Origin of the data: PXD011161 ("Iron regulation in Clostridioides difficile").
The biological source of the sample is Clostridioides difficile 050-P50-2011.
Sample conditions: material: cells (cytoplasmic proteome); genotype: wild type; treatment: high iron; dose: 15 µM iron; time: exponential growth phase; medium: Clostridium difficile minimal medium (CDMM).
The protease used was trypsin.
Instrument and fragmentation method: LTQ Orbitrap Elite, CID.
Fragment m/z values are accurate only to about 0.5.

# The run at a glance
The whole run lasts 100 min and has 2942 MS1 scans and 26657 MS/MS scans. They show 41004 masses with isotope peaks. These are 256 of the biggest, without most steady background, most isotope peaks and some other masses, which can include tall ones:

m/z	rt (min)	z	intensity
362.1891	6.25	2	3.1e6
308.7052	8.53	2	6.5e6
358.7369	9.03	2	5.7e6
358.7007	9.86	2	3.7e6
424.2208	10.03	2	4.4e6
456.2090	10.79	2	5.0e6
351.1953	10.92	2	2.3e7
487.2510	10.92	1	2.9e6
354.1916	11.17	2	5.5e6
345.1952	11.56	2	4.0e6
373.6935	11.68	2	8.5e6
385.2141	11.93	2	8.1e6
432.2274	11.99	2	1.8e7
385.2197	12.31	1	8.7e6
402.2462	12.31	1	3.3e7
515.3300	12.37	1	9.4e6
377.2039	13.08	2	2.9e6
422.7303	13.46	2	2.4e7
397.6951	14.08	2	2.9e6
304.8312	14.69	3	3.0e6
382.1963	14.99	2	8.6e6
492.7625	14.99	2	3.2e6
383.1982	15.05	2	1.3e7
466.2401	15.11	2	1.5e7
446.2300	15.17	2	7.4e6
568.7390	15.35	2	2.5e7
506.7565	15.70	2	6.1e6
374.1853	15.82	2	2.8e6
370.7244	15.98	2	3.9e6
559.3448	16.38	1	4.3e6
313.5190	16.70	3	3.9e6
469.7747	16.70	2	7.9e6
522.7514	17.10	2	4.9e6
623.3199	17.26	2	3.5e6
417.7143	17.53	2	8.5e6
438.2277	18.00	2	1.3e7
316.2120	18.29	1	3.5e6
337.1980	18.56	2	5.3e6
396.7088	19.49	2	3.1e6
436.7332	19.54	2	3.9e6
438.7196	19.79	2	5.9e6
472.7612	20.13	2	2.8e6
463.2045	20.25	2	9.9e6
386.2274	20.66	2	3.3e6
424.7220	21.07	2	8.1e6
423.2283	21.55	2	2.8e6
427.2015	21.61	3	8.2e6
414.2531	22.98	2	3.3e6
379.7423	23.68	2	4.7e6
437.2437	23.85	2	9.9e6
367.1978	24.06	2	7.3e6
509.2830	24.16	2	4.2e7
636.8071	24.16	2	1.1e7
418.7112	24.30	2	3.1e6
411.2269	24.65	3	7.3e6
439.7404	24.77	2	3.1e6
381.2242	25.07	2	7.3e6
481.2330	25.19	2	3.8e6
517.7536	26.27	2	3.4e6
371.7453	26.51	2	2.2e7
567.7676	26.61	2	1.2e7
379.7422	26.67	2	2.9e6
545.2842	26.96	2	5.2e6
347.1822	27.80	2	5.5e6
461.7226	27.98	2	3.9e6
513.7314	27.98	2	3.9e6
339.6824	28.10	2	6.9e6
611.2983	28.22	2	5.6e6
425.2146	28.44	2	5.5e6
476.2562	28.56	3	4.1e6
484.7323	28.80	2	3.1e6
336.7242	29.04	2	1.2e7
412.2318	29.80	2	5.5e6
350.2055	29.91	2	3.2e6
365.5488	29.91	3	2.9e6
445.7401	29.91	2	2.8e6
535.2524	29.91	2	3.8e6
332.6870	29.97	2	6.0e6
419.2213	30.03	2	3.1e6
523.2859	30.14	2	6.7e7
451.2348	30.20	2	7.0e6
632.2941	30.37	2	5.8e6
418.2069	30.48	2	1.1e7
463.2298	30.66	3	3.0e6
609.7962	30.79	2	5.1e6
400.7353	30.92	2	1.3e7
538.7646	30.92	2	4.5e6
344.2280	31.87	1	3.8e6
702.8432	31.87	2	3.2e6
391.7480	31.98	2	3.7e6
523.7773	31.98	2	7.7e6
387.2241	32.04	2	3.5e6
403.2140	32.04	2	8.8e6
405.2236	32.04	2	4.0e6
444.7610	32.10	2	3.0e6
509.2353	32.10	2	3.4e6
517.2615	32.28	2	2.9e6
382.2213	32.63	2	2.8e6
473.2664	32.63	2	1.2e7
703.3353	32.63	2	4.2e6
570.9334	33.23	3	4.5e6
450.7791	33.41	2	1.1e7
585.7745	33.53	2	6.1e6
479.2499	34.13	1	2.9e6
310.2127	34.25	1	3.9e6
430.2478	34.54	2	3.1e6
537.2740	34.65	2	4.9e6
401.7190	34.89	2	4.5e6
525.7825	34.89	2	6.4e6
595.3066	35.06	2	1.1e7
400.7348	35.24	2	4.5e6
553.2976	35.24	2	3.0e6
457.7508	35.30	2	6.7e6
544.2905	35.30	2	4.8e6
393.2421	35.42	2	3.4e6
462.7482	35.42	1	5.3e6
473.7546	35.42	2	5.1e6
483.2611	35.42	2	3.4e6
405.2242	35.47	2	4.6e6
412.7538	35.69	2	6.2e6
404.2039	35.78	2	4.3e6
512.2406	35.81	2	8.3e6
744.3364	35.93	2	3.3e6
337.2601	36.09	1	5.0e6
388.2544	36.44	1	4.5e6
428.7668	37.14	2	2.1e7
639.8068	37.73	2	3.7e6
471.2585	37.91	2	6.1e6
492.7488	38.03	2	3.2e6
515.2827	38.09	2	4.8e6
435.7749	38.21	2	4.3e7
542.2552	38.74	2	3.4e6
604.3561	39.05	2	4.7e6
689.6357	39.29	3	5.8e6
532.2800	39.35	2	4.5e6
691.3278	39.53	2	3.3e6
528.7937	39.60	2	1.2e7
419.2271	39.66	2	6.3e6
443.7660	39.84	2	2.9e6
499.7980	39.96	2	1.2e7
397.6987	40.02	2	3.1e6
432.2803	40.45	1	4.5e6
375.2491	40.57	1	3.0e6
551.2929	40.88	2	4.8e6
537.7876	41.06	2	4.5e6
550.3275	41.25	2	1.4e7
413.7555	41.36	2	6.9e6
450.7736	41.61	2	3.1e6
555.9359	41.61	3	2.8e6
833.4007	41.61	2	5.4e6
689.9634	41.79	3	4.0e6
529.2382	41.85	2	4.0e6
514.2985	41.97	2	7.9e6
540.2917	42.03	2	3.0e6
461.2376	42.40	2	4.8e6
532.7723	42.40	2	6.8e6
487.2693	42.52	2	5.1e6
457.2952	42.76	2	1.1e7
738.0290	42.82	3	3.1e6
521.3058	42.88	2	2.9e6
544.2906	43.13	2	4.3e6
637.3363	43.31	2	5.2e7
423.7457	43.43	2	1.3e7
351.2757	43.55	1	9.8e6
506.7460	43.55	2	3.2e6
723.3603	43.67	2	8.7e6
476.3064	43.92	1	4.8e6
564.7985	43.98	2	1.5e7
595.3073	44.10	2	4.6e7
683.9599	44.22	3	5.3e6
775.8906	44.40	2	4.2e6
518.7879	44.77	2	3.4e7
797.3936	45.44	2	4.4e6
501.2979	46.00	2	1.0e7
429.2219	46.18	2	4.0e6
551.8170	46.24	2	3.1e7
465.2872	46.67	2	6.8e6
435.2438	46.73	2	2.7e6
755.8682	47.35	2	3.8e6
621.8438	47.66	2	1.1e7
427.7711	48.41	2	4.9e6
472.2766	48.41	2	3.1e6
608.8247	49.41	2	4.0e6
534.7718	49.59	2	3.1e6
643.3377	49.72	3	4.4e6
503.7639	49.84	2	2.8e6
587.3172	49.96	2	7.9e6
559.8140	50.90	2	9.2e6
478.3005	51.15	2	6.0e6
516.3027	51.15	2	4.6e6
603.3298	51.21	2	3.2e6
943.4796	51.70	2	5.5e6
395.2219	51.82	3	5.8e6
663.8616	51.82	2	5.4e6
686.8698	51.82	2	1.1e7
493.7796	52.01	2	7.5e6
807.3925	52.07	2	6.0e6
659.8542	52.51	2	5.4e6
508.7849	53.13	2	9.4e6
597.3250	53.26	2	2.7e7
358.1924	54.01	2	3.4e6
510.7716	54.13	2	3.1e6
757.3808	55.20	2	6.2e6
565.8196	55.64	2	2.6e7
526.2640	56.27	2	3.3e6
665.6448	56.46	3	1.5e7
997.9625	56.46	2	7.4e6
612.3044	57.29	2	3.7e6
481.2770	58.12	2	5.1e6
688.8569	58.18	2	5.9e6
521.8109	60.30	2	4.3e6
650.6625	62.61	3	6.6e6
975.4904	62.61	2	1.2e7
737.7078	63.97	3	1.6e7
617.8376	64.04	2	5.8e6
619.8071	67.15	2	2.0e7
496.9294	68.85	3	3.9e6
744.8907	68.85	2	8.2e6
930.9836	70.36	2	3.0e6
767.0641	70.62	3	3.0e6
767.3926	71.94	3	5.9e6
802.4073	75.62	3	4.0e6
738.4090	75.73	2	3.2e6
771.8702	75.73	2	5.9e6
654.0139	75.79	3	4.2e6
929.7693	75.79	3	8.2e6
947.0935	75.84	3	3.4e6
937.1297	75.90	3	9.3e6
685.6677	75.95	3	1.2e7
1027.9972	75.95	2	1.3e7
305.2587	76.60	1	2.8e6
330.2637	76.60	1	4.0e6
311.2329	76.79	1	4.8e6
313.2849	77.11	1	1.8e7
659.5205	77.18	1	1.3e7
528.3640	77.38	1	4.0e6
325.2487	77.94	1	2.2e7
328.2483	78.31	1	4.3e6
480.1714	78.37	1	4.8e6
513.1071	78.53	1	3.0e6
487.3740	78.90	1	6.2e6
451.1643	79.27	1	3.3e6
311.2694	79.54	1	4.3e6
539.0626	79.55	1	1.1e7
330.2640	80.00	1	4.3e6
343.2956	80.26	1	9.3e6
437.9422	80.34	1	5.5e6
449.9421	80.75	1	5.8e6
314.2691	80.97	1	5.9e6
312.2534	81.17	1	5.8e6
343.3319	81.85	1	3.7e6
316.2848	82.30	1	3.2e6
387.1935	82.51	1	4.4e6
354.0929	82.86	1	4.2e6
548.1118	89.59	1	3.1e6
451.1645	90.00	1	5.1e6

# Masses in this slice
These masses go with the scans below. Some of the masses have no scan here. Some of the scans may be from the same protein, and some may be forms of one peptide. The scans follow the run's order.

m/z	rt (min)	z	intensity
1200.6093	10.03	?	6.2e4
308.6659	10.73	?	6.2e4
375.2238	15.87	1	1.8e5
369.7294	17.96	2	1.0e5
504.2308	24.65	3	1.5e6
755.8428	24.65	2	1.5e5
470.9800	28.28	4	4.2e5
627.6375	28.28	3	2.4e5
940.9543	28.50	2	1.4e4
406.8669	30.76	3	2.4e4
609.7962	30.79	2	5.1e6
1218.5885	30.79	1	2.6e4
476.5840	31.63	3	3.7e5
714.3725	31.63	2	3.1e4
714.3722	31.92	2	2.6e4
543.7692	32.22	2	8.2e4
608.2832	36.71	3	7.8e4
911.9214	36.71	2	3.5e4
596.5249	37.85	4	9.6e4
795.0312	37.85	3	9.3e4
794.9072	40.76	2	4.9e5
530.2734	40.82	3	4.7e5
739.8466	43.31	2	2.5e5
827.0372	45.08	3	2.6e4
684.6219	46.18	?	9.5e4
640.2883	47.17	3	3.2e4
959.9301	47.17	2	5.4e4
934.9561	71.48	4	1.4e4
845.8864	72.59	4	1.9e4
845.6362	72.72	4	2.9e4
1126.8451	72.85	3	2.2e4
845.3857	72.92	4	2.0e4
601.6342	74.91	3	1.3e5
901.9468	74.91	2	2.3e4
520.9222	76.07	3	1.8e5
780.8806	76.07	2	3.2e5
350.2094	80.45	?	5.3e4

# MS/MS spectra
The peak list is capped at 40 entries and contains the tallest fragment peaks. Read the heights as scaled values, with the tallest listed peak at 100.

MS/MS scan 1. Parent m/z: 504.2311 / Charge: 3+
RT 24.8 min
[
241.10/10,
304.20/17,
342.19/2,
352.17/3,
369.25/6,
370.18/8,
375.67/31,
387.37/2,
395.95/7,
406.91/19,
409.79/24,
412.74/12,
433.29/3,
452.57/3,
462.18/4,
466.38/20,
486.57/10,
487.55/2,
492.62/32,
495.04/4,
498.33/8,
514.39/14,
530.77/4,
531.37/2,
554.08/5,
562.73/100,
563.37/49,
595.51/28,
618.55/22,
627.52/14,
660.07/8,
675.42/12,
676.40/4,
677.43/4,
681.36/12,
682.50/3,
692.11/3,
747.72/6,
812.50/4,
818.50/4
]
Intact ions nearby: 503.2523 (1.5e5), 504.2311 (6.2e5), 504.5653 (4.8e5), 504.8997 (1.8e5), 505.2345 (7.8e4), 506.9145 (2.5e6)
Top candidate: QEEPSQHIEEER (confidence 99%)
Labelled peaks:
* 562.73 = y9^2
* 375.67 = y9^3
* 595.51 = b10-H2O^2
* 409.79 = b7-H2O^2
* 618.55 = y10-H2O^2
* 466.38 = b8-H2O^2 or b4-H2O
* 406.91 = y6^2
* 304.20 = y2
* 514.39 = y8^2
* 627.52 = y10^2
* 675.42 = y5
* 681.36 = b6-H2O
* 241.10 = b2-NH3
* 370.18 = b3-NH3
* 498.33 = precursor-H2O^3
* 369.25 = b3-H2O
* 676.40 = y5 M+1
* 818.50 = b7-H2O
* 812.50 = y6
* 682.50 = b6-H2O M+1
* 433.29 = y3
* 692.11 = y11^2
* 387.37 = b3

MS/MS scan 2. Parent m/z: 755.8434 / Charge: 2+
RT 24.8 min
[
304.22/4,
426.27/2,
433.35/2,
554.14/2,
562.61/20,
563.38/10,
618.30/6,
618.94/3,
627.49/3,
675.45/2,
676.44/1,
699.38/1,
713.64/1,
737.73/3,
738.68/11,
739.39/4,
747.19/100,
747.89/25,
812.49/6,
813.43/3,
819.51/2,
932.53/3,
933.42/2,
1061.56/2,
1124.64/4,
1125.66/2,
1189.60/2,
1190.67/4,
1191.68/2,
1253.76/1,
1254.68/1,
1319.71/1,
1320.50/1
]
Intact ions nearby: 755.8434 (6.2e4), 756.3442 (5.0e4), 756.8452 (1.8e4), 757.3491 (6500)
Same neutral mass as scan 1, at another charge and at about the same time. The peaks in common include scan 1's y2, y3, y5, y6, y9^2 and y10^2.
Top candidate: QEEPSQHIEEER (confidence 99%)
Labelled peaks:
* 747.19 = precursor-H2O^2
* 562.61 = y9^2
* 812.49 = y6
* 618.30 = y10-H2O^2
* 1124.64 = y9
* 304.22 = y2
* 1190.67 = b10-NH3
* 932.53 = b8-NH3
* 627.49 = y10^2
* 813.43 = y6 M+1
* 1061.56 = b9-NH3
* 1191.68 = b10-NH3 M+1
* 1125.66 = y9 M+1
* 675.45 = y5
* 933.42 = b8-NH3 M+1
* 1189.60 = b10-H2O
* 433.35 = y3
* 676.44 = y5 M+1
* 699.38 = b6

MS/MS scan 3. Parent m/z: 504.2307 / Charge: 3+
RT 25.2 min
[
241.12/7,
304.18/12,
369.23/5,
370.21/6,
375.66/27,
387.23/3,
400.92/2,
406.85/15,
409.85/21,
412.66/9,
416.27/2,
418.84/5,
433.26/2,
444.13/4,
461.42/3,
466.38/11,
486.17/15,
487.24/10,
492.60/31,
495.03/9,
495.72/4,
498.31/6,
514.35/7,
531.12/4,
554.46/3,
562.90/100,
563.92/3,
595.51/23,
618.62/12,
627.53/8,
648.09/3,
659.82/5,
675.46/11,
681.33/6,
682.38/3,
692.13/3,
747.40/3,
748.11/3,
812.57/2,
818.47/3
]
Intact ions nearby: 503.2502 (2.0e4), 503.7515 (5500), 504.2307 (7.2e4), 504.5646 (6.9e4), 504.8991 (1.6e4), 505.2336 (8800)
The same precursor as scan 1 and at about the same time. The peaks in common include that scan's y3, y5, y6, y6^2, y8^2, y9^2, y9^3 and y10^2.
Top candidate: QEEPSQHIEEER (confidence 99%)
Labelled peaks:
* 562.90 = y9^2
* 375.66 = y9^3
* 595.51 = b10-H2O^2
* 409.85 = b7-H2O^2
* 406.85 = y6^2
* 304.18 = y2
* 466.38 = b8-H2O^2 or b4-H2O
* 675.46 = y5
* 627.53 = y10^2
* 514.35 = y8^2
* 241.12 = b2-NH3
* 681.33 = b6-H2O
* 369.23 = b3-H2O
* 682.38 = b6-H2O M+1
* 387.23 = b3
* 812.57 = y6
* 416.27 = y3-NH3
* 433.26 = y3

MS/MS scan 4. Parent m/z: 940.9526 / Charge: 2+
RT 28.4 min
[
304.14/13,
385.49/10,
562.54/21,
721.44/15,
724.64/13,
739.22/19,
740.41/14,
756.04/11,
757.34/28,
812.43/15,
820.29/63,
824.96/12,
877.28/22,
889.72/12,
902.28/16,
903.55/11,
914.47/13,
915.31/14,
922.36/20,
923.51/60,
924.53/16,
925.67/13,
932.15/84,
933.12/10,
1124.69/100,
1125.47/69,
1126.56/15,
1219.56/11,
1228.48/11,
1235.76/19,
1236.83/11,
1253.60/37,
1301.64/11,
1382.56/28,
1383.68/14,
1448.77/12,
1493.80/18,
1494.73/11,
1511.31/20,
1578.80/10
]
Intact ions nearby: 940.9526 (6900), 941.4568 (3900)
Compared with scan 2, this peptide measures about 370.22 Da heavier. The peaks in common include scan 2's y2, y6 and y9.
Top candidate: EIKQEEPSQHIEEER (confidence 99%)
Labelled peaks:
* 1124.69 = y9
* 932.15 = precursor-H2O^2
* 820.29 = y13^2
* 923.51 = b8-H2O
* 1253.60 = y10
* 757.34 = b6
* 1382.56 = y11
* 739.22 = b6-H2O
* 812.43 = y6
* 1383.68 = y11 M+1
* 304.14 = y2
* 1448.77 = b12
* 1301.64 = b11-H2O
* 756.04 = y12^2

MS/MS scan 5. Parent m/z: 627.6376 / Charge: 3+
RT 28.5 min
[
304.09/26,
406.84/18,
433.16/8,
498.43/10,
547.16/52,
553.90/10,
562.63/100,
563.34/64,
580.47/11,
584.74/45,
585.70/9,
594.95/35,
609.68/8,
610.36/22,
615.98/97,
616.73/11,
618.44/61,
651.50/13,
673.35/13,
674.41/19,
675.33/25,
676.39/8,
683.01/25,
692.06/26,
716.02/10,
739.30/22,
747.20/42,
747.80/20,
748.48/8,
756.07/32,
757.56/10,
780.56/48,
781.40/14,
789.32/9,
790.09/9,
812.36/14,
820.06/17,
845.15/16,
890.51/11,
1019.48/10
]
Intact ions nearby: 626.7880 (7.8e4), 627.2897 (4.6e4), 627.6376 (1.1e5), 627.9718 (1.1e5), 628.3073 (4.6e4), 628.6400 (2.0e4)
The same neutral mass as scan 4, in a different charge state and at about the same time. The peaks in common include that scan's b6, y2, y6, y12^2 and y13^2.
Top candidate: EIKQEEPSQHIEEER (confidence 99%)
Labelled peaks:
* 562.63 = y9^2
* 547.16 = y13^3
* 780.56 = b13-H2O^2
* 584.74 = y14^3
* 594.95 = b10-H2O^2
* 756.07 = y12^2
* 304.09 = y2
* 692.06 = y11^2
* 675.33 = y5
* 683.01 = y11-H2O^2
* 739.30 = b6-H2O
* 610.36 = b5-H2O
* 406.84 = y6^2
* 820.06 = y13^2
* 812.36 = y6
* 651.50 = b11-H2O^2
* 757.56 = b6
* 716.02 = b12-H2O^2
* 553.90 = y9-H2O^2
* 789.32 = b13^2
* 676.39 = y5 M+1
* 433.16 = y3

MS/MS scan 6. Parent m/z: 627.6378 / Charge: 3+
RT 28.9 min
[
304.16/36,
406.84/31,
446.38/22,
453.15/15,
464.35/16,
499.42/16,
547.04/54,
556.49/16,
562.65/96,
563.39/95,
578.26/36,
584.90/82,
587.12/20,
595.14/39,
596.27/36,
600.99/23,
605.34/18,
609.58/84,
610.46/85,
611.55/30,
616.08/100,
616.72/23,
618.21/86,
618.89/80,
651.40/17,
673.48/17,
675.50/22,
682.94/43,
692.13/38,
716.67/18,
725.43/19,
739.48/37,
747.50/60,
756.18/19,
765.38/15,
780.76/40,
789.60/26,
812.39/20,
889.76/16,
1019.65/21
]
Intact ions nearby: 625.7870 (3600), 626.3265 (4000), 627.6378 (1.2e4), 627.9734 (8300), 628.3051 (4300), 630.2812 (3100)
The same precursor as scan 5 and at about the same time. The peaks in common include scan 5's b13^2, y2, y5, y6, y6^2, y11^2, y12^2 and y14^3.
Top candidate: EIKQEEPSQHIEEER (confidence 90%)
Labelled peaks:
* 562.65 = y4 or y9^2
* 610.46 = b5-H2O
* 584.90 = y14^3
* 692.13 = y11^2
* 739.48 = b6-H2O
* 304.16 = y2
* 406.84 = y6^2
* 611.55 = b5-H2O M+1
* 789.60 = b13^2
* 675.50 = y5
* 812.39 = y6
* 756.18 = y12^2
* 651.40 = b11-H2O^2
* 499.42 = b4

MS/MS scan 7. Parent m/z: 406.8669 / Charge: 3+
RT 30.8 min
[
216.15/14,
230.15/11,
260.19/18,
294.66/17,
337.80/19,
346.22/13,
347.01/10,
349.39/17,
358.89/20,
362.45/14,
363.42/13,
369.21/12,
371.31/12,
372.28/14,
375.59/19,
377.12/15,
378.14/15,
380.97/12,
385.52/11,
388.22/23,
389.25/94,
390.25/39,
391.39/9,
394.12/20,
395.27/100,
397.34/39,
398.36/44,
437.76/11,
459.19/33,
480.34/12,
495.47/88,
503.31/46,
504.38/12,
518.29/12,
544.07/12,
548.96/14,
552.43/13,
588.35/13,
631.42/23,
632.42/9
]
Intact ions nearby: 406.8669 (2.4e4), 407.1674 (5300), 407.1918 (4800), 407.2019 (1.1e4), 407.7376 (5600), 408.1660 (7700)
Top candidate: SEEIEQNELK (confidence 99%)
Labelled peaks:
* 389.25 = y3
* 503.31 = y4
* 459.19 = b4
* 631.42 = y5
* 358.89 = b6^2
* 260.19 = y2
* 294.66 = b5^2
* 588.35 = b5
* 346.22 = b3
* 380.97 = y6^2
* 480.34 = b8^2
* 504.38 = y4 M+1
* 632.42 = y5 M+1

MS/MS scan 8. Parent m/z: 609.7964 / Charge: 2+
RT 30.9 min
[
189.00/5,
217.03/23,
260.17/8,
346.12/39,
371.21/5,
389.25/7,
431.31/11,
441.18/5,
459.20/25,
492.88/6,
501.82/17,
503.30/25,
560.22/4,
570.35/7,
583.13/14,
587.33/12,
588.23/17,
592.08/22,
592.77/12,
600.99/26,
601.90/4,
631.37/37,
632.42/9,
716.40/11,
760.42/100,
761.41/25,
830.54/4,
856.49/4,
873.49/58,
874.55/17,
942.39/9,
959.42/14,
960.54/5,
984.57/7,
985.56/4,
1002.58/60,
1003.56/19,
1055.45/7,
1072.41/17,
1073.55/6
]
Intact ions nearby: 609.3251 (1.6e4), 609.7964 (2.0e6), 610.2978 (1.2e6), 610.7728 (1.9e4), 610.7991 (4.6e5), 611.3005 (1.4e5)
The same neutral mass as scan 7, at another charge and at about the same time. Recurring here: scan 7's b3, b4, b5, y2, y3, y4 and y5.
Top candidate: SEEIEQNELK (confidence 99%)
Labelled peaks:
* 760.42 = y6
* 1002.58 = y8
* 873.49 = y7
* 346.12 = b3
* 631.37 = y5
* 600.99 = precursor-H2O^2
* 503.30 = y4
* 459.20 = b4
* 761.41 = y6 M+1
* 217.03 = b2
* 1003.56 = y8 M+1
* 1072.41 = b9
* 501.82 = y8^2
* 874.55 = y7 M+1
* 588.23 = b5
* 959.42 = b8
* 431.31 = a4
* 716.40 = b6
* 632.42 = y5 M+1
* 942.39 = b8-NH3
* 260.17 = y2
* 984.57 = y8-H2O
* 570.35 = b5-H2O
* 1055.45 = b9-NH3
* 389.25 = y3
* 492.88 = y8-H2O^2
* 1073.55 = b9 M+1
* 189.00 = a2
* 441.18 = b4-H2O
* 371.21 = y3-H2O
* 960.54 = b8 M+1
* 830.54 = b7
* 560.22 = a5
* 856.49 = y7-NH3

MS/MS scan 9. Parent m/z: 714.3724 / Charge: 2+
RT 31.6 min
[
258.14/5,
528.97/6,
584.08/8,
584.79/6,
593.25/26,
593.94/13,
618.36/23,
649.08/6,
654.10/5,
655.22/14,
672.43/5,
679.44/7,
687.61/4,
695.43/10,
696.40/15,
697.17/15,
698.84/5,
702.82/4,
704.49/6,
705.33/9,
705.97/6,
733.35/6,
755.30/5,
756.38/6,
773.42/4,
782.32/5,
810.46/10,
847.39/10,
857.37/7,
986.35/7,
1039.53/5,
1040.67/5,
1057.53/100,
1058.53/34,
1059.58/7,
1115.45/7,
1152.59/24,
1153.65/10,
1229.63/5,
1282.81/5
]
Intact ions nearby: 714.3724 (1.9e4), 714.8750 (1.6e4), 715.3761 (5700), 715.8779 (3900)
Top candidate: IEKPINN(+0.98)NLDEK (confidence 90%); IEKPIN(+0.98)NNLDEK (confidence 5%)
Same sequence; the site is what is uncertain.
Labelled peaks under the best match:
* 1057.53 = y9
* 1058.53 = y9 M+1
* 593.25 = y10^2
* 1152.59 = b10
* 618.36 = y5
* 1153.65 = b10 M+1
* 847.39 = y7
* 810.46 = b7
* 695.43 = b6
* 705.33 = precursor-H2O^2
* 733.35 = y6
* 258.14 = y2-H2O
* 1039.53 = y9-H2O

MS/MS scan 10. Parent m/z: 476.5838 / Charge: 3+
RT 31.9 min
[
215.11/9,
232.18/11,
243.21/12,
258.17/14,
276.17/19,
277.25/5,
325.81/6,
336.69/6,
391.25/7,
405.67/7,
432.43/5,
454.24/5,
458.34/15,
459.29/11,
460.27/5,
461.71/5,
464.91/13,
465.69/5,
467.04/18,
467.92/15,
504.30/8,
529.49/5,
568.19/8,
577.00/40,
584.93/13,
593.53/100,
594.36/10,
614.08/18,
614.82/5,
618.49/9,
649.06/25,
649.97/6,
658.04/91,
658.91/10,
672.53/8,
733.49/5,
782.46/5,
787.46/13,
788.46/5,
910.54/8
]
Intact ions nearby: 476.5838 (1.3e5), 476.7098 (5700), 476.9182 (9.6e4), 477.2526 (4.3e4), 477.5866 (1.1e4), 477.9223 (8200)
The same neutral mass as scan 9, at another charge and at about the same time. Recurring here: scan 9's y5, y6 and y10^2.
Top candidate: IEKPINN(+0.98)NLDEK (confidence 70%); IEKPIN(+0.98)NNLDEK (confidence 20%); IEKPINNN(+0.98)LDEK (confidence 5%)
Same sequence; the site is what is uncertain.
Labelled peaks under the best match:
* 593.53 = y10^2
* 658.04 = y11^2
* 577.00 = b10^2
* 649.06 = y11-H2O^2
* 276.17 = y2
* 258.17 = y2-H2O
* 243.21 = b2
* 215.11 = a2
* 618.49 = y5
* 504.30 = y4
* 405.67 = b7^2
* 391.25 = y3
* 733.49 = y6
* 529.49 = y9^2

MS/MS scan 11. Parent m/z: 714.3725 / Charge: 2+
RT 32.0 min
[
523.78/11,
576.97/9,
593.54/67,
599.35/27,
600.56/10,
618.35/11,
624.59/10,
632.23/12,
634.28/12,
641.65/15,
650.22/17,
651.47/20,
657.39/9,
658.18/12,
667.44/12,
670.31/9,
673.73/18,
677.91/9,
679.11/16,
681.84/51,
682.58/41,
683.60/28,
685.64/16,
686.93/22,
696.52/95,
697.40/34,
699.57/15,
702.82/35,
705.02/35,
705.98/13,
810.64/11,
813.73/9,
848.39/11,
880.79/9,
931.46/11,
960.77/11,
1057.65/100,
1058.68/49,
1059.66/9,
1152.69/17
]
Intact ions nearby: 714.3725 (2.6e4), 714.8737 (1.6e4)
Same precursor as scan 9 and at about the same time. A modification may sit on another residue here, which would move the fragments between the two sites. Shared peaks include scan 9's b7, b10, y5, y9 and y10^2.
Top candidate: IEKPIN(+0.98)NNLDEK (confidence 65%); IEKPINN(+0.98)NLDEK (confidence 30%)
Same sequence; the site is what is uncertain.
Labelled peaks under the best match:
* 1057.65 = y9
* 696.52 = b6
* 593.54 = y10^2
* 1058.68 = y9 M+1
* 705.02 = precursor-H2O^2
* 697.40 = b6 M+1
* 1152.69 = b10
* 658.18 = y11^2
* 810.64 = b7
* 960.77 = y8
* 618.35 = y5

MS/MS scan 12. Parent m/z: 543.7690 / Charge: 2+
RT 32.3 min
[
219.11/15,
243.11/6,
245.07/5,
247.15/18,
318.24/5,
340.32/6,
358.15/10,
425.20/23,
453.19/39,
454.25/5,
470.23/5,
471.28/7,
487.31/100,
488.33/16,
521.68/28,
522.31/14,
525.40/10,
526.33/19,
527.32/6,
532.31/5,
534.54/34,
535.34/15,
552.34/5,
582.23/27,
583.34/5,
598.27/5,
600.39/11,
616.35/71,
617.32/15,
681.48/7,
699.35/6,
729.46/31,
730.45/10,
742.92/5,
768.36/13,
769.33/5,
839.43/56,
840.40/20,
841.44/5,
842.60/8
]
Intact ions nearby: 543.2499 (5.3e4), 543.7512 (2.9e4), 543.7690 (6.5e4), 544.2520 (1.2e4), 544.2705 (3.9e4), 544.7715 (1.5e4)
Top candidate: EDIIEPENK (confidence 99%)
Labelled peaks:
* 487.31 = y4
* 616.35 = y5
* 534.54 = precursor-H2O^2
* 729.46 = y6
* 582.23 = b5-H2O
* 488.33 = y4 M+1
* 617.32 = y5 M+1
* 600.39 = b5
* 730.45 = y6 M+1
* 358.15 = b3
* 842.60 = y7
* 471.28 = b4
* 340.32 = b3-H2O
* 243.11 = y2-H2O
* 598.27 = y5-H2O
* 245.07 = b2
* 470.23 = y4-NH3

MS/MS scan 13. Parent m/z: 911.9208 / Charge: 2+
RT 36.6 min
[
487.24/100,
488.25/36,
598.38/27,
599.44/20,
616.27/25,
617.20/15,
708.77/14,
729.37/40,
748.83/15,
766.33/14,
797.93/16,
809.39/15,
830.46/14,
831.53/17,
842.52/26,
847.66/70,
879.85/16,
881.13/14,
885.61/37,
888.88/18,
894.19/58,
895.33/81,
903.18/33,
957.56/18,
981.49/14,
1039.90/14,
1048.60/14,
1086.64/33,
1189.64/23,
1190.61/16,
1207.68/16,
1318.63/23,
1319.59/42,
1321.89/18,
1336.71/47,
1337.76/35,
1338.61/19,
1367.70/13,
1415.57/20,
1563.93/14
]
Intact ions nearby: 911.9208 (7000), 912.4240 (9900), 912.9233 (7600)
Compared with scan 12, the neutral mass is about 736.30 Da heavier. The peaks in common include that scan's y4, y5, y6 and y7. Shifted by that mass: that scan's b2 to 981.49 (b8 here), b4 to 1207.68 (b10 here), b5 to 1336.71 (b11 here).
Top candidate: EYDSNKEDIIEPENK (confidence 99%)
Labelled peaks:
* 487.24 = y4
* 847.66 = y14^2
* 1336.71 = b11
* 1319.59 = b11-NH3
* 729.37 = y6
* 488.25 = y4 M+1
* 1337.76 = b11 M+1
* 903.18 = precursor-H2O^2
* 1086.64 = y9
* 598.38 = y5-H2O
* 842.52 = y7
* 616.27 = y5
* 1318.63 = b11-H2O
* 1189.64 = b10-H2O
* 1415.57 = y12 or b12-H2O
* 957.56 = y8
* 1207.68 = b10
* 766.33 = y13^2
* 981.49 = b8

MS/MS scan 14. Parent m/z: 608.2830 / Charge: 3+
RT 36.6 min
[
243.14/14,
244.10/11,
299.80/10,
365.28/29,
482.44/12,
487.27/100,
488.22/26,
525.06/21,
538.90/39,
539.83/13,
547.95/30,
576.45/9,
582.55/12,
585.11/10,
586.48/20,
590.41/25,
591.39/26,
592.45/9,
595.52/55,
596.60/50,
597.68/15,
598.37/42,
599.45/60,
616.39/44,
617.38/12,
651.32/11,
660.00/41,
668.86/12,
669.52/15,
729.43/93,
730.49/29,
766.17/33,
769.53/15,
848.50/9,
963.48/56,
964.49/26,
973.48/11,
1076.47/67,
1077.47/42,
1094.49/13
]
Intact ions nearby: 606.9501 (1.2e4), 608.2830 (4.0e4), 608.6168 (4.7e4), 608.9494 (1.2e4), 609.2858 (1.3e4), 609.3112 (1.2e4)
Same neutral mass as scan 13, in a different charge state and at about the same time. Recurring here: scan 13's y4, y5, y6 and y13^2.
Top candidate: EYDSNKEDIIEPENK (confidence 90%)
Labelled peaks:
* 487.27 = y4
* 729.43 = y6
* 595.52 = b10-H2O^2
* 616.39 = y5
* 660.00 = b11-H2O^2
* 538.90 = b9-H2O^2
* 766.17 = y13^2
* 547.95 = b9^2
* 730.49 = y6 M+1
* 365.28 = y6^2
* 591.39 = b5-H2O
* 488.22 = y4 M+1
* 243.14 = y2-H2O
* 1094.49 = b9
* 668.86 = b11^2
* 482.44 = b8-H2O^2
* 617.38 = y5 M+1
* 592.45 = b5-H2O M+1

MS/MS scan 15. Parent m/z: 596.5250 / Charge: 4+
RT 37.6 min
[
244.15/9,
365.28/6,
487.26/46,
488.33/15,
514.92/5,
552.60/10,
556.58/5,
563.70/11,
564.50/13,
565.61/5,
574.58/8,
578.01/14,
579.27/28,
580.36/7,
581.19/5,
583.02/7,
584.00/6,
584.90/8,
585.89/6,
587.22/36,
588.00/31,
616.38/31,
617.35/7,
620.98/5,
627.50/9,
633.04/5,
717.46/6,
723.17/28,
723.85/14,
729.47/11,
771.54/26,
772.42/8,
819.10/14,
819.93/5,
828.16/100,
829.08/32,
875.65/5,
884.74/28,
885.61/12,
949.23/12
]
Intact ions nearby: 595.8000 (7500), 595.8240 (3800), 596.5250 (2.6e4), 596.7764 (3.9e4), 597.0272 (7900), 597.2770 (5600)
Against scan 14, the neutral mass is about 560.24 Da heavier. Recurring here: that scan's y4, y5, y6 and y6^2. Shifted by that mass, divided by the ion's charge: that scan's b9^2 to 828.16 (b14^2 here), b11^2 to 949.23 (b16^2 here).
Top candidate: DTTDKEYDSNKEDIIEPENK (confidence 90%)
Labelled peaks:
* 828.16 = b14^2
* 487.26 = y4
* 616.38 = y5
* 884.74 = b15^2
* 723.17 = y18^3
* 771.54 = b13^2
* 488.33 = y4 M+1
* 819.10 = b14-H2O^2
* 949.23 = b16^2
* 729.47 = y6
* 552.60 = b14^3
* 244.15 = y2-NH3 or y4^2
* 617.35 = y5 M+1
* 365.28 = y6^2
* 875.65 = b15-H2O^2

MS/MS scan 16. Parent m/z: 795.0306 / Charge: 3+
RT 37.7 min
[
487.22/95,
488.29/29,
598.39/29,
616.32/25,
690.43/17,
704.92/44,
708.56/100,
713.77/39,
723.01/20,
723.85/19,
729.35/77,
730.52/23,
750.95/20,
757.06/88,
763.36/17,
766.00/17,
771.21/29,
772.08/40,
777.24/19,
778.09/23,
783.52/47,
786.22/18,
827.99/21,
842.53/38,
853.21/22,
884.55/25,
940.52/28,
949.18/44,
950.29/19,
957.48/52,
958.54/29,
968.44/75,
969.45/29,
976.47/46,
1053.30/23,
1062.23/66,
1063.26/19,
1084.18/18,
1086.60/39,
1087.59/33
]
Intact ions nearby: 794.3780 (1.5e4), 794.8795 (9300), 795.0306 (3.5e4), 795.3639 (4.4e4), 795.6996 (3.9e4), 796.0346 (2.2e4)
Same neutral mass as scan 15, at another charge and at about the same time. Shared peaks include that scan's b13^2, b14^2, b15^2, b16^2, y4, y5 and y6.
Top candidate: DTTDKEYDSNKEDIIEPENK (confidence 99%)
Labelled peaks:
* 708.56 = y12^2
* 487.22 = y4
* 757.06 = y19^3 or y13-H2O^2
* 729.35 = y6
* 968.44 = b8
* 1062.23 = b18^2
* 957.48 = y8
* 976.47 = y16^2
* 949.18 = b16^2
* 704.92 = b12-H2O^2
* 1086.60 = y9
* 713.77 = b12^2
* 842.53 = y7
* 1087.59 = y9 M+1
* 488.29 = y4 M+1
* 969.45 = b8 M+1
* 771.21 = b13^2
* 958.54 = y8 M+1
* 616.32 = y5
* 884.55 = b15^2
* 730.52 = y6 M+1
* 827.99 = b14^2
* 1084.18 = y18^2
* 766.00 = y13^2
* 690.43 = b6

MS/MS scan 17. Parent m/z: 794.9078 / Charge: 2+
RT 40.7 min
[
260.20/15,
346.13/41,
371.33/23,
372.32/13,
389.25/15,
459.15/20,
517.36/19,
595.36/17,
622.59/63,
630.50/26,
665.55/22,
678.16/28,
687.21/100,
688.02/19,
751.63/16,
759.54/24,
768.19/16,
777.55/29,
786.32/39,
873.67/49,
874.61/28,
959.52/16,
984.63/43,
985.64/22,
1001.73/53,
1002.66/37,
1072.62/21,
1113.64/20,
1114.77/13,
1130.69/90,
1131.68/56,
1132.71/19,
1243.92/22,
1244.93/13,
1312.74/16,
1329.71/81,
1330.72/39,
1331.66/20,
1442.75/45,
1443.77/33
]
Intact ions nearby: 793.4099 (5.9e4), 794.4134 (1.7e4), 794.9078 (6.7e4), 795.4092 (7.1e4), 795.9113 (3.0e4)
Against scan 7, the neutral mass is about 370.22 Da heavier. Recurring here: scan 7's b3, b4, y2 and y3. Shifted by that mass, divided by the ion's charge: that scan's b8^2 to 665.55 (b11^2 here), y4 to 873.67 (y7 here), y5 to 1001.73 (y8 here).
Top candidate: SEEIEQNELKEIK (confidence 99%)
Labelled peaks:
* 687.21 = y11^2
* 1130.69 = y9
* 1329.71 = b11
* 622.59 = y10^2
* 1131.68 = y9 M+1
* 1001.73 = y8
* 873.67 = y7
* 1442.75 = b12
* 984.63 = y8-NH3
* 346.13 = b3
* 786.32 = precursor-H2O^2
* 1330.72 = b11 M+1
* 1002.66 = y8 M+1
* 1443.77 = b12 M+1
* 678.16 = y11-H2O^2
* 874.61 = y7 M+1
* 630.50 = y5
* 759.54 = y6
* 371.33 = y3-H2O or y6-H2O^2
* 985.64 = y8-NH3 M+1
* 665.55 = b11^2
* 1243.92 = y10
* 1072.62 = b9
* 1113.64 = y9-NH3
* 459.15 = b4
* 517.36 = y4
* 1312.74 = b11-NH3
* 751.63 = y12^2
* 959.52 = b8
* 389.25 = y3
* 260.20 = y2
* 1244.93 = y10 M+1
* 1114.77 = y9-NH3 M+1

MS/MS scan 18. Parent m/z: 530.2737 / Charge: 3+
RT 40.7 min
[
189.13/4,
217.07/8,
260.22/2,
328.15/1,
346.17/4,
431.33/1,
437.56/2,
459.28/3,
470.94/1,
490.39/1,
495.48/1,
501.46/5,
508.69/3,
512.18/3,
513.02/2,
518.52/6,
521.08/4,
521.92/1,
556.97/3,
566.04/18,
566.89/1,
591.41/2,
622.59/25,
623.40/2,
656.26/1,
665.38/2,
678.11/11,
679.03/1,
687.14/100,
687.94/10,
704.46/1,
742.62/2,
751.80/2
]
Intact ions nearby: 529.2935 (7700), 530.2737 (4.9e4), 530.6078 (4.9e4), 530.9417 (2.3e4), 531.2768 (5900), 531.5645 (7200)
Same neutral mass as scan 17, at another charge and at about the same time. Shared peaks include that scan's b3, b4, b11^2, y2, y10^2, y11^2 and y12^2.
Top candidate: SEEIEQNELKEIK (confidence 99%)
Labelled peaks:
* 687.14 = y11^2
* 622.59 = y10^2
* 566.04 = y9^2
* 678.11 = y11-H2O^2
* 217.07 = b2
* 189.13 = a2
* 346.17 = b3
* 459.28 = b4
* 556.97 = y9-H2O^2
* 751.80 = y12^2
* 260.22 = y2
* 665.38 = b11^2

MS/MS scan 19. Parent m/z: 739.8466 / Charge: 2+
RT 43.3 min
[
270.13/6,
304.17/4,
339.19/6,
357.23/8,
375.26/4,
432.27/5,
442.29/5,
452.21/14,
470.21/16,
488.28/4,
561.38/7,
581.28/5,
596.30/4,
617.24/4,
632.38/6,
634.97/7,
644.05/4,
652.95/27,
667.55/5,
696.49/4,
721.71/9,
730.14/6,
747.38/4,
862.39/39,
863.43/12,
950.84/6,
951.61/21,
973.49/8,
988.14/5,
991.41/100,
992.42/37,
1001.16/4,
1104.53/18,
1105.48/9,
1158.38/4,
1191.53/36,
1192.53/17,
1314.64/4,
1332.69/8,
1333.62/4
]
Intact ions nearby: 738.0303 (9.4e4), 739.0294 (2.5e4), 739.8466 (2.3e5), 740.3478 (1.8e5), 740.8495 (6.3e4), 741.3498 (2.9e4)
Top candidate: SSISIEDDAEEGVK (confidence 99%)
Labelled peaks:
* 991.41 = y9
* 862.39 = y8
* 992.42 = y9 M+1
* 1191.53 = y11
* 652.95 = y12^2
* 1104.53 = y10
* 1192.53 = y11 M+1
* 470.21 = b5-H2O
* 863.43 = y8 M+1
* 1105.48 = y10 M+1
* 1332.69 = b13
* 357.23 = b4-H2O
* 973.49 = y9-H2O
* 561.38 = y5
* 270.13 = b3-H2O
* 632.38 = y6
* 432.27 = y4
* 1314.64 = b13-H2O
* 488.28 = b5
* 617.24 = b6
* 375.26 = b4
* 596.30 = y11^2
* 747.38 = y7
* 1158.38 = b11-H2O
* 696.49 = y13^2
* 1333.62 = b13 M+1

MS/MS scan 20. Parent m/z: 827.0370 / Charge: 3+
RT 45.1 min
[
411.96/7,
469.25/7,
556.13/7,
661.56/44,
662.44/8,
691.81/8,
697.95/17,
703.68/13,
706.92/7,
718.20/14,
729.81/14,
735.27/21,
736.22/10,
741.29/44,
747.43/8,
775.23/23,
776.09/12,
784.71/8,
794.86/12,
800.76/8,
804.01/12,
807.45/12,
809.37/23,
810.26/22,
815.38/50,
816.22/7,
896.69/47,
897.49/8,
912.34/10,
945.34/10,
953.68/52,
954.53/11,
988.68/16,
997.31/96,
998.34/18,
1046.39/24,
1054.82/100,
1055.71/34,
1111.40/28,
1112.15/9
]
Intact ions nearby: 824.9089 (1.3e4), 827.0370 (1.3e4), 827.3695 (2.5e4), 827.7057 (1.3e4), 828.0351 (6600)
Top candidate: EEIDSNNQDIGDVVEDKDTTDK (confidence 90%)
Labelled peaks:
* 1054.82 = y19^2
* 997.31 = y18^2
* 953.68 = y17^2
* 896.69 = y16^2
* 661.56 = y12^2
* 741.29 = y20^3
* 1111.40 = y20^2
* 775.23 = y14^2
* 718.20 = y13^2
* 703.68 = y19^3
* 912.34 = b8-H2O
* 411.96 = y7^2
* 469.25 = b4-H2O
* 556.13 = b5-H2O

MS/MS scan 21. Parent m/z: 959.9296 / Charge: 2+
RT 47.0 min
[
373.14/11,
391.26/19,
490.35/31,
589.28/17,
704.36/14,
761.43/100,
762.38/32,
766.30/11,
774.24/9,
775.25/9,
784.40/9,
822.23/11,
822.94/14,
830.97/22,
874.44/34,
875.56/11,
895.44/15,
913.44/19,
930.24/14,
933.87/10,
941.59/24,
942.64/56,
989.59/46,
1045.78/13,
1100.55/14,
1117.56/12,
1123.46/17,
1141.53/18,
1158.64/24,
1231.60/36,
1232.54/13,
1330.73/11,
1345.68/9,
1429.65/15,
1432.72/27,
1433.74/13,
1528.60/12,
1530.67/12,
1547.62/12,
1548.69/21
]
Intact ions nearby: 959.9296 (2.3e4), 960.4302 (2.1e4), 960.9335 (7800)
Top candidate: EEIDSNNQDIGDVVEDK (confidence 99%)
Labelled peaks:
* 761.43 = y7
* 989.59 = y9
* 1231.60 = y11
* 874.44 = y8
* 762.38 = y7 M+1
* 490.35 = y4
* 1432.72 = y13
* 1158.64 = b10
* 830.97 = y15^2
* 391.26 = y3
* 913.44 = b8-NH3
* 1141.53 = b10-NH3
* 589.28 = y5
* 895.44 = y16^2
* 1429.65 = b13
* 1100.55 = y10-NH3
* 704.36 = y6
* 1433.74 = y13 M+1
* 1232.54 = y11 M+1
* 1117.56 = y10
* 1528.60 = b14
* 1547.62 = y14
* 1530.67 = y14-NH3
* 373.14 = y3-H2O
* 875.56 = y8 M+1
* 1330.73 = b12
* 1345.68 = y12
* 784.40 = b7-H2O

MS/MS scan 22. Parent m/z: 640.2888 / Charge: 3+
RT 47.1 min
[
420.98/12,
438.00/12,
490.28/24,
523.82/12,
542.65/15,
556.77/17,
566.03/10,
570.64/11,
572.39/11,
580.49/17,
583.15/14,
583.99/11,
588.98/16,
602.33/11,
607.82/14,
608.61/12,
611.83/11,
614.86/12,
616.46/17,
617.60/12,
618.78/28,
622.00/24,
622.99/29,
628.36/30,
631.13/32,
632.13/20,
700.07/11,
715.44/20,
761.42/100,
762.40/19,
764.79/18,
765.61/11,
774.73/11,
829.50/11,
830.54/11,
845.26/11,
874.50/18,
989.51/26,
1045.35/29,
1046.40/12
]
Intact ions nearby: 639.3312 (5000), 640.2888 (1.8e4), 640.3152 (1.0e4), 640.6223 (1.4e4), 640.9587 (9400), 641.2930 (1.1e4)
The same neutral mass as scan 21, in a different charge state and at about the same time. Recurring here: that scan's y4, y7, y8 and y9.
Top candidate: EEIDSNNQDIGDVVEDK (confidence 99%)
Labelled peaks:
* 761.42 = y7
* 1045.35 = b9
* 989.51 = y9
* 490.28 = y4
* 715.44 = b13^2
* 762.40 = y7 M+1
* 764.79 = b14^2
* 874.50 = y8
* 616.46 = y11^2
* 1046.40 = b9 M+1
* 438.00 = y8^2
* 829.50 = b15^2

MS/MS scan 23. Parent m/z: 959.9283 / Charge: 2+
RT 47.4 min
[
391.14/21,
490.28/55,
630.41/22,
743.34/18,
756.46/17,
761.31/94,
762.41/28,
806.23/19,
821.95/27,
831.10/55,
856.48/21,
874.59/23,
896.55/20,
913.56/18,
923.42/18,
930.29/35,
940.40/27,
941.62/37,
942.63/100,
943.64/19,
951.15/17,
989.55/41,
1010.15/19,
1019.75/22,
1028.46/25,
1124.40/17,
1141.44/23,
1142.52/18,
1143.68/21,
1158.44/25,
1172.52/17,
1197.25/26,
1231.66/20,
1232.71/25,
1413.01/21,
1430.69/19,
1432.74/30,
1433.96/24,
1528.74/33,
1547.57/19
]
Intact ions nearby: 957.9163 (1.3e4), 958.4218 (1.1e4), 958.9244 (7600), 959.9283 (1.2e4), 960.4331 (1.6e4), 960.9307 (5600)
Same neutral mass as scan 22, in a different charge state and at about the same time. Recurring here: that scan's y4, y7, y8 and y9.
Top candidate: EEIDSNNQDIGDVVEDK (confidence 99%)
Labelled peaks:
* 761.31 = y7
* 490.28 = y4
* 831.10 = y15^2
* 989.55 = y9
* 930.29 = b8
* 1528.74 = b14
* 1432.74 = y13
* 762.41 = y7 M+1
* 821.95 = y15-H2O^2
* 1158.44 = b10
* 1028.46 = b9-NH3
* 1141.44 = b10-NH3
* 874.59 = y8
* 391.14 = y3
* 856.48 = y8-H2O
* 1231.66 = y11
* 1547.57 = y14
* 1142.52 = b10-NH3 M+1
* 743.34 = y7-H2O
* 951.15 = precursor-H2O^2

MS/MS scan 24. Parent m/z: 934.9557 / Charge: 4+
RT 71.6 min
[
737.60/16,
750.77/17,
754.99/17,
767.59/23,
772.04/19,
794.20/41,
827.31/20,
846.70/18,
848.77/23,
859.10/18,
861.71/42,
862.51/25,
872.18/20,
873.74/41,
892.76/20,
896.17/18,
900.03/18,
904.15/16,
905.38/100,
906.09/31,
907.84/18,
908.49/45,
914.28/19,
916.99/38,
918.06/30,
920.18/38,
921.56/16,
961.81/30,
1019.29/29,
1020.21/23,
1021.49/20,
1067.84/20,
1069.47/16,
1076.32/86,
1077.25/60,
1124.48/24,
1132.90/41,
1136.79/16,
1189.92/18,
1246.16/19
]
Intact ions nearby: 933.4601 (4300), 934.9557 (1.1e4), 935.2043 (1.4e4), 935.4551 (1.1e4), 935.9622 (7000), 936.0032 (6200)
Top candidate: KDNEEVEQEEENLNDISPDIILDKPVENNQVK (confidence 90%)
Labelled peaks:
* 905.38 = y16^2
* 1076.32 = y19^2
* 908.49 = b15^2
* 861.71 = y15^2
* 1132.90 = y20^2
* 961.81 = y17^2
* 1019.29 = y18^2
* 827.31 = b7-NH3
* 1189.92 = y21^2
* 737.60 = b12^2

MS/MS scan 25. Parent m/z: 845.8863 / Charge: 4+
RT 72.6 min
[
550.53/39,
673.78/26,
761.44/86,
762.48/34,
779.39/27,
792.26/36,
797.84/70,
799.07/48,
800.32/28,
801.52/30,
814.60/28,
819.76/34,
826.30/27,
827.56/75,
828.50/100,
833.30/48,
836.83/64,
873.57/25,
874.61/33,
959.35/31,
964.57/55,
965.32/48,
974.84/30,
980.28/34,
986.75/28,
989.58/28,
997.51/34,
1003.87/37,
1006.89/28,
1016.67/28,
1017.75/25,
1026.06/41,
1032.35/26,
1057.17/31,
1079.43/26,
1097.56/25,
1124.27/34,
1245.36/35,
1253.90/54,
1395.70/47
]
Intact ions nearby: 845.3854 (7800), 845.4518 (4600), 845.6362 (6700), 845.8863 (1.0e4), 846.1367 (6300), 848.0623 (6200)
Top candidate: SSISIEDDAEEGVKEEIDSNNQDIGDVVEDK as its M+2 isotope (confidence 55%); something else (confidence 45%)
Labelled peaks:
* 761.44 = y7
* 964.57 = y26^3
* 1395.70 = b26^2
* 762.48 = y7 M+1
* 874.61 = y8
* 989.58 = y9
* 673.78 = y12^2

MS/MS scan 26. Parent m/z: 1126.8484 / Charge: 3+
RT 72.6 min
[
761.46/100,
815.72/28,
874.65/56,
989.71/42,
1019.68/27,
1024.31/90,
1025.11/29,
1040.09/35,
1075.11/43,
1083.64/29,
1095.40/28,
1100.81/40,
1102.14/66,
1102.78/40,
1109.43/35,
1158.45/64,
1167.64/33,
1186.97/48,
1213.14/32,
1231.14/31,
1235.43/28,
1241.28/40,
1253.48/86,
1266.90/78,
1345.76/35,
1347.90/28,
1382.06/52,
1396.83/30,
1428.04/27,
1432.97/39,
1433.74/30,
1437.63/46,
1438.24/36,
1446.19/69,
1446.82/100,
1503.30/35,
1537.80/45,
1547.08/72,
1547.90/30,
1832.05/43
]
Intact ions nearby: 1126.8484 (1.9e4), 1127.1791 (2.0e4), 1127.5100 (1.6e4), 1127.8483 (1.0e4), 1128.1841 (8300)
Against scan 21, this peptide measures about 1459.68 Da heavier. Shared peaks include that scan's y7, y8, y9, y12, y13 and y14.
Top candidate: SSISIEDDAEEGVKEEIDSNNQDIGDVVEDK (confidence 90%)
Labelled peaks:
* 761.46 = y7
* 1024.31 = y18^2
* 1253.48 = b23^2
* 1266.90 = y23^2
* 1446.19 = y26^2
* 1102.14 = y20^2
* 874.65 = y8
* 1382.06 = y25^2
* 1832.05 = b17
* 989.71 = y9
* 1432.97 = y13
* 1345.76 = y12
* 1231.14 = y22^2
* 1547.90 = y14
* 1019.68 = a10

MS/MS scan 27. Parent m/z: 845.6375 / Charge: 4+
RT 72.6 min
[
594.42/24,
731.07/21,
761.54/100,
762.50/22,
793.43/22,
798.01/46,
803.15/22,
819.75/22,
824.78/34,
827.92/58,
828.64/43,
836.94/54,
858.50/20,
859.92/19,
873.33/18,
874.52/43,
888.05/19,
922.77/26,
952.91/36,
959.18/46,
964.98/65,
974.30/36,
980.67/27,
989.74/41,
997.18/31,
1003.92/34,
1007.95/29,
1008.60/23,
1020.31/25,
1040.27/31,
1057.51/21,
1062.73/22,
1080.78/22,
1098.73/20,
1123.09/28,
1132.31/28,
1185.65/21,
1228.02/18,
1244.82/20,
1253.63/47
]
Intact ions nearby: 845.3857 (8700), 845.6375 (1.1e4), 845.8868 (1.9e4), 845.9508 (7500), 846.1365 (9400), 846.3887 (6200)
Top candidate: SSISIEDDAEEGVKEEIDSNNQDIGDVVEDK as its M+1 isotope (confidence 55%); something else (confidence 45%)
Labelled peaks:
* 761.54 = y7
* 874.52 = y8
* 989.74 = y9
* 974.30 = b18^2
* 1008.60 = b19-H2O^2
* 762.50 = y7 M+1
* 731.07 = b14^2
* 859.92 = b16^2

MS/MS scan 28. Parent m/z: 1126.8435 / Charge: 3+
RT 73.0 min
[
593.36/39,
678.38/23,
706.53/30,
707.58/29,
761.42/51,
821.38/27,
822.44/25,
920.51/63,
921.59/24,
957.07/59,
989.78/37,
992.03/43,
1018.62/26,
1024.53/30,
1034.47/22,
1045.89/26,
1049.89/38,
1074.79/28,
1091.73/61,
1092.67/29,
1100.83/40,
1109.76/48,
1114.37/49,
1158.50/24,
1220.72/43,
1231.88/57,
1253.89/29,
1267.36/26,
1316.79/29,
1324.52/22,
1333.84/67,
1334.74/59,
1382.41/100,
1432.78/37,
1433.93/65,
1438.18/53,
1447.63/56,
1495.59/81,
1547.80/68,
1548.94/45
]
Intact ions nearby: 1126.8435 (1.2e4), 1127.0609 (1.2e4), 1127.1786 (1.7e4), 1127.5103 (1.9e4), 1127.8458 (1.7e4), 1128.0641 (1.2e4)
The same precursor as scan 26 and at about the same time. The peaks in common include that scan's y7, y13 and y14.
Top candidate: SSISIEDDAEEGVKEEIDSNNQDIGDVVEDK (confidence 60%); something else (confidence 40%)
Labelled peaks:
* 1547.80 = y14
* 761.42 = y7
* 1548.94 = y14 M+1
* 1432.78 = y13
* 1074.79 = b20^2
* 821.38 = y22^3
* 1158.50 = b11-H2O
* 1324.52 = y24^2

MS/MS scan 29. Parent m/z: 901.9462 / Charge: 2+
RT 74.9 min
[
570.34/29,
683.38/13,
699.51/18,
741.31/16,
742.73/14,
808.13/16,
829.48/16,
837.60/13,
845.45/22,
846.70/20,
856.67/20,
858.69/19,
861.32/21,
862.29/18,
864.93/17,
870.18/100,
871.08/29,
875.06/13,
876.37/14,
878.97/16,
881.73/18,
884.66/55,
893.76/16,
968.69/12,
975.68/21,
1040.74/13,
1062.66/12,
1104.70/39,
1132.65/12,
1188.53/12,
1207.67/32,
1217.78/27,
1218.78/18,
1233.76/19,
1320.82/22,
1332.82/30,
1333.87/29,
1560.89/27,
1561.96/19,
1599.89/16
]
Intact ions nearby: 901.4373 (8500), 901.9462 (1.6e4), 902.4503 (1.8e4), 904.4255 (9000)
Top candidate: NKDIDIEEYIYM(+15.99)IK (confidence 99%)
Labelled peaks:
* 1104.70 = y8
* 1332.82 = y10
* 1333.87 = y10 M+1
* 570.34 = y4
* 1217.78 = y9
* 1560.89 = y12
* 975.68 = y7
* 846.70 = y6
* 1233.76 = b10
* 1561.96 = y12 M+1
* 699.51 = b6
* 1218.78 = y9 M+1

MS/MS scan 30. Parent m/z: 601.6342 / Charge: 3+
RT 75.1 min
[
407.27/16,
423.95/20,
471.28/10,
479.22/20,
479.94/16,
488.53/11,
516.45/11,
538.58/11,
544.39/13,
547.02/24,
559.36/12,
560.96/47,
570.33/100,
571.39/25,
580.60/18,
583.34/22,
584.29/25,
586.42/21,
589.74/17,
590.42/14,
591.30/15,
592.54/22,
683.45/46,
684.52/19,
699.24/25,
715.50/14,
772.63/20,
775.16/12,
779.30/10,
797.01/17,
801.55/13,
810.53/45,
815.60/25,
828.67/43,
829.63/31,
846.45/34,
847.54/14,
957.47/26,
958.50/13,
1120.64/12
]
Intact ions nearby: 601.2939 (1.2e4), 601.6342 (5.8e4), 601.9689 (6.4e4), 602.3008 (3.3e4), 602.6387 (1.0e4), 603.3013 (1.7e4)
Top candidate: NKDIDIEEYIYM(+15.99)IK (confidence 99%)
Labelled peaks:
* 570.33 = y4
* 560.96 = b9^2
* 683.45 = y5
* 846.45 = y6
* 957.47 = b8
* 571.39 = y4 M+1
* 586.42 = b5
* 479.22 = b8^2
* 772.63 = b12^2
* 423.95 = y6^2
* 684.52 = y5 M+1
* 407.27 = y3
* 847.54 = y6 M+1
* 958.50 = b8 M+1
* 1120.64 = b9
* 488.53 = y7^2
* 471.28 = b4

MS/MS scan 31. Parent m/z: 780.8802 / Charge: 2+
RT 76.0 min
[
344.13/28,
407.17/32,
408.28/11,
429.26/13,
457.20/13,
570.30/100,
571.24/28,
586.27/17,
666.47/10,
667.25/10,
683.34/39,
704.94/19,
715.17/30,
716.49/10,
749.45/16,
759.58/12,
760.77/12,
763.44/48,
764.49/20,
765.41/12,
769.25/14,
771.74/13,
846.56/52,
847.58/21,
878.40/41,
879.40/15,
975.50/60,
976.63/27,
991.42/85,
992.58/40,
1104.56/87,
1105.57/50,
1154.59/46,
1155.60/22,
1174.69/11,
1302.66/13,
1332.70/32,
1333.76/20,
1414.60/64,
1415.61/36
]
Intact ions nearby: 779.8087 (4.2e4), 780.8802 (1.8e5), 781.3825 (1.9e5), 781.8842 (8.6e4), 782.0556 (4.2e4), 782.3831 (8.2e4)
Against scan 29, this peptide measures about 242.13 Da lighter. Recurring here: scan 29's y4, y6, y7, y8 and y10. Shifted by that mass: scan 29's b6 to 457.20 (b4 here), b10 to 991.42 (b8 here).
Top candidate: DIDIEEYIYM(+15.99)IK (confidence 99%)
Labelled peaks:
* 570.30 = y4
* 1104.56 = y8
* 991.42 = b8
* 1414.60 = b11
* 975.50 = y7
* 846.56 = y6
* 1105.57 = y8 M+1
* 1154.59 = b9
* 878.40 = b7
* 992.58 = b8 M+1
* 683.34 = y5
* 1415.61 = b11 M+1
* 407.17 = y3
* 1332.70 = y10
* 715.17 = b6
* 344.13 = b3
* 571.24 = y4 M+1
* 976.63 = y7 M+1
* 1155.60 = b9 M+1
* 847.58 = y6 M+1
* 1333.76 = y10 M+1
* 586.27 = b5
* 879.40 = b7 M+1
* 429.26 = a4
* 457.20 = b4
* 771.74 = precursor-H2O^2
* 408.28 = y3 M+1

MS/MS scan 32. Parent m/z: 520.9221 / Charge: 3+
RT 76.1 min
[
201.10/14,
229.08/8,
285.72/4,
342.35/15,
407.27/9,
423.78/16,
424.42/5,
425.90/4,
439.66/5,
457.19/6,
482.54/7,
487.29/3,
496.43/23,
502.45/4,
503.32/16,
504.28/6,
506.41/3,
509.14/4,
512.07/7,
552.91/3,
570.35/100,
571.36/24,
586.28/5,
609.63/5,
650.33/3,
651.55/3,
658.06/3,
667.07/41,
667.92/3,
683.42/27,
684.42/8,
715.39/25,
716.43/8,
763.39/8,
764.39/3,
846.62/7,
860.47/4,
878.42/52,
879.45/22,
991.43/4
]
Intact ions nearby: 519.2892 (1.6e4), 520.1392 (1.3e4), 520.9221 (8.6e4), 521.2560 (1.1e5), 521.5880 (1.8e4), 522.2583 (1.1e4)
Same neutral mass as scan 31, in a different charge state and at about the same time. Recurring here: scan 31's b5, b6, b7, b8, y3, y4, y5 and y6.
Top candidate: DIDIEEYIYM(+15.99)IK (confidence 99%)
Labelled peaks:
* 570.35 = y4
* 878.42 = b7
* 667.07 = y10^2
* 683.42 = y5
* 715.39 = b6
* 571.36 = y4 M+1
* 496.43 = b8^2
* 879.45 = b7 M+1
* 423.78 = y6^2
* 342.35 = y5^2
* 201.10 = a2
* 407.27 = y3
* 684.42 = y5 M+1
* 716.43 = b6 M+1
* 229.08 = b2
* 846.62 = y6
* 457.19 = b4
* 586.28 = b5
* 609.63 = y9^2
* 439.66 = b7^2
* 860.47 = b7-H2O
* 285.72 = y4^2
* 991.43 = b8
* 487.29 = b8-H2O^2
* 552.91 = y8^2

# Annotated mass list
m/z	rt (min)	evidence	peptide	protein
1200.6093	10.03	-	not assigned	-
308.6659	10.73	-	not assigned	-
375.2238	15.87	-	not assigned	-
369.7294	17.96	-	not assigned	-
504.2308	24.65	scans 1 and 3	QEEPSQHIEEER	Sporulation protein (Q183F0)
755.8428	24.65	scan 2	QEEPSQHIEEER	Sporulation protein (Q183F0)
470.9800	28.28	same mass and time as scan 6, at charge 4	EIKQEEPSQHIEEER	Sporulation protein (Q183F0)
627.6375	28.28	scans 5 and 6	EIKQEEPSQHIEEER	Sporulation protein (Q183F0)
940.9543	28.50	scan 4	EIKQEEPSQHIEEER	Sporulation protein (Q183F0)
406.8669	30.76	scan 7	SEEIEQNELK	Sporulation protein (Q183F0)
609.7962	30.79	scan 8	SEEIEQNELK	Sporulation protein (Q183F0)
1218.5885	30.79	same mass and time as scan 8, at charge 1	SEEIEQNELK	Sporulation protein (Q183F0)
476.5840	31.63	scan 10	IEKPINN(+0.98)NLDEK (site uncertain)	Sporulation protein (Q183F0)
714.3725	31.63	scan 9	IEKPINN(+0.98)NLDEK (site uncertain)	Sporulation protein (Q183F0)
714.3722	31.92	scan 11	IEKPIN(+0.98)NNLDEK (site uncertain)	Sporulation protein (Q183F0)
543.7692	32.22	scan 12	EDIIEPENK	Sporulation protein (Q183F0)
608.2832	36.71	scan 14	EYDSNKEDIIEPENK	Sporulation protein (Q183F0)
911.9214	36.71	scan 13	EYDSNKEDIIEPENK	Sporulation protein (Q183F0)
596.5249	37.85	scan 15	DTTDKEYDSNKEDIIEPENK	Sporulation protein (Q183F0)
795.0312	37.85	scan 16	DTTDKEYDSNKEDIIEPENK	Sporulation protein (Q183F0)
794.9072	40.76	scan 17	SEEIEQNELKEIK	Sporulation protein (Q183F0)
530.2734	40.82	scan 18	SEEIEQNELKEIK	Sporulation protein (Q183F0)
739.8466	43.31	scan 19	SSISIEDDAEEGVK	Sporulation protein (Q183F0)
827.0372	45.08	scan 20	EEIDSNNQDIGDVVEDKDTTDK	Sporulation protein (Q183F0)
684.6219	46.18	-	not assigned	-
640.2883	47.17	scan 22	EEIDSNNQDIGDVVEDK	Sporulation protein (Q183F0)
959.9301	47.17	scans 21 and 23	EEIDSNNQDIGDVVEDK	Sporulation protein (Q183F0)
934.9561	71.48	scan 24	KDNEEVEQEEENLNDISPDIILDKPVENNQVK	Sporulation protein (Q183F0)
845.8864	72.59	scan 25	SSISIEDDAEEGVKEEIDSNNQDIGDVVEDK as its M+2 isotope (uncertain)	Sporulation protein (Q183F0), if the peptide is right
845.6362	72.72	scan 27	SSISIEDDAEEGVKEEIDSNNQDIGDVVEDK as its M+1 isotope (uncertain)	Sporulation protein (Q183F0), if the peptide is right
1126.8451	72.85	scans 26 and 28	SSISIEDDAEEGVKEEIDSNNQDIGDVVEDK	Sporulation protein (Q183F0)
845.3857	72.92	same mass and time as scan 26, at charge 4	SSISIEDDAEEGVKEEIDSNNQDIGDVVEDK	Sporulation protein (Q183F0)
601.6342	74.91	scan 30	NKDIDIEEYIYM(+15.99)IK	Sporulation protein (Q183F0)
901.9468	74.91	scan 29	NKDIDIEEYIYM(+15.99)IK	Sporulation protein (Q183F0)
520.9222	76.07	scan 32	DIDIEEYIYM(+15.99)IK	Sporulation protein (Q183F0)
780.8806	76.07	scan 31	DIDIEEYIYM(+15.99)IK	Sporulation protein (Q183F0)
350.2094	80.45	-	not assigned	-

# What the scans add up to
- Scans 1, 2, 3, 4, 5, 6, 7, 8, 9, 10, 11, 12, 13, 14, 15, 16, 17, 18, 19, 20, 21, 22, 23, 24, 26, 29, 30, 31 and 32: 15 peptides of Sporulation protein (CD630_27170, Q183F0). These scans cover residues 381-394, 404-454, 468-524 and 528-539 of its 847 residues. Scans 25, 27 and 28 may belong here too.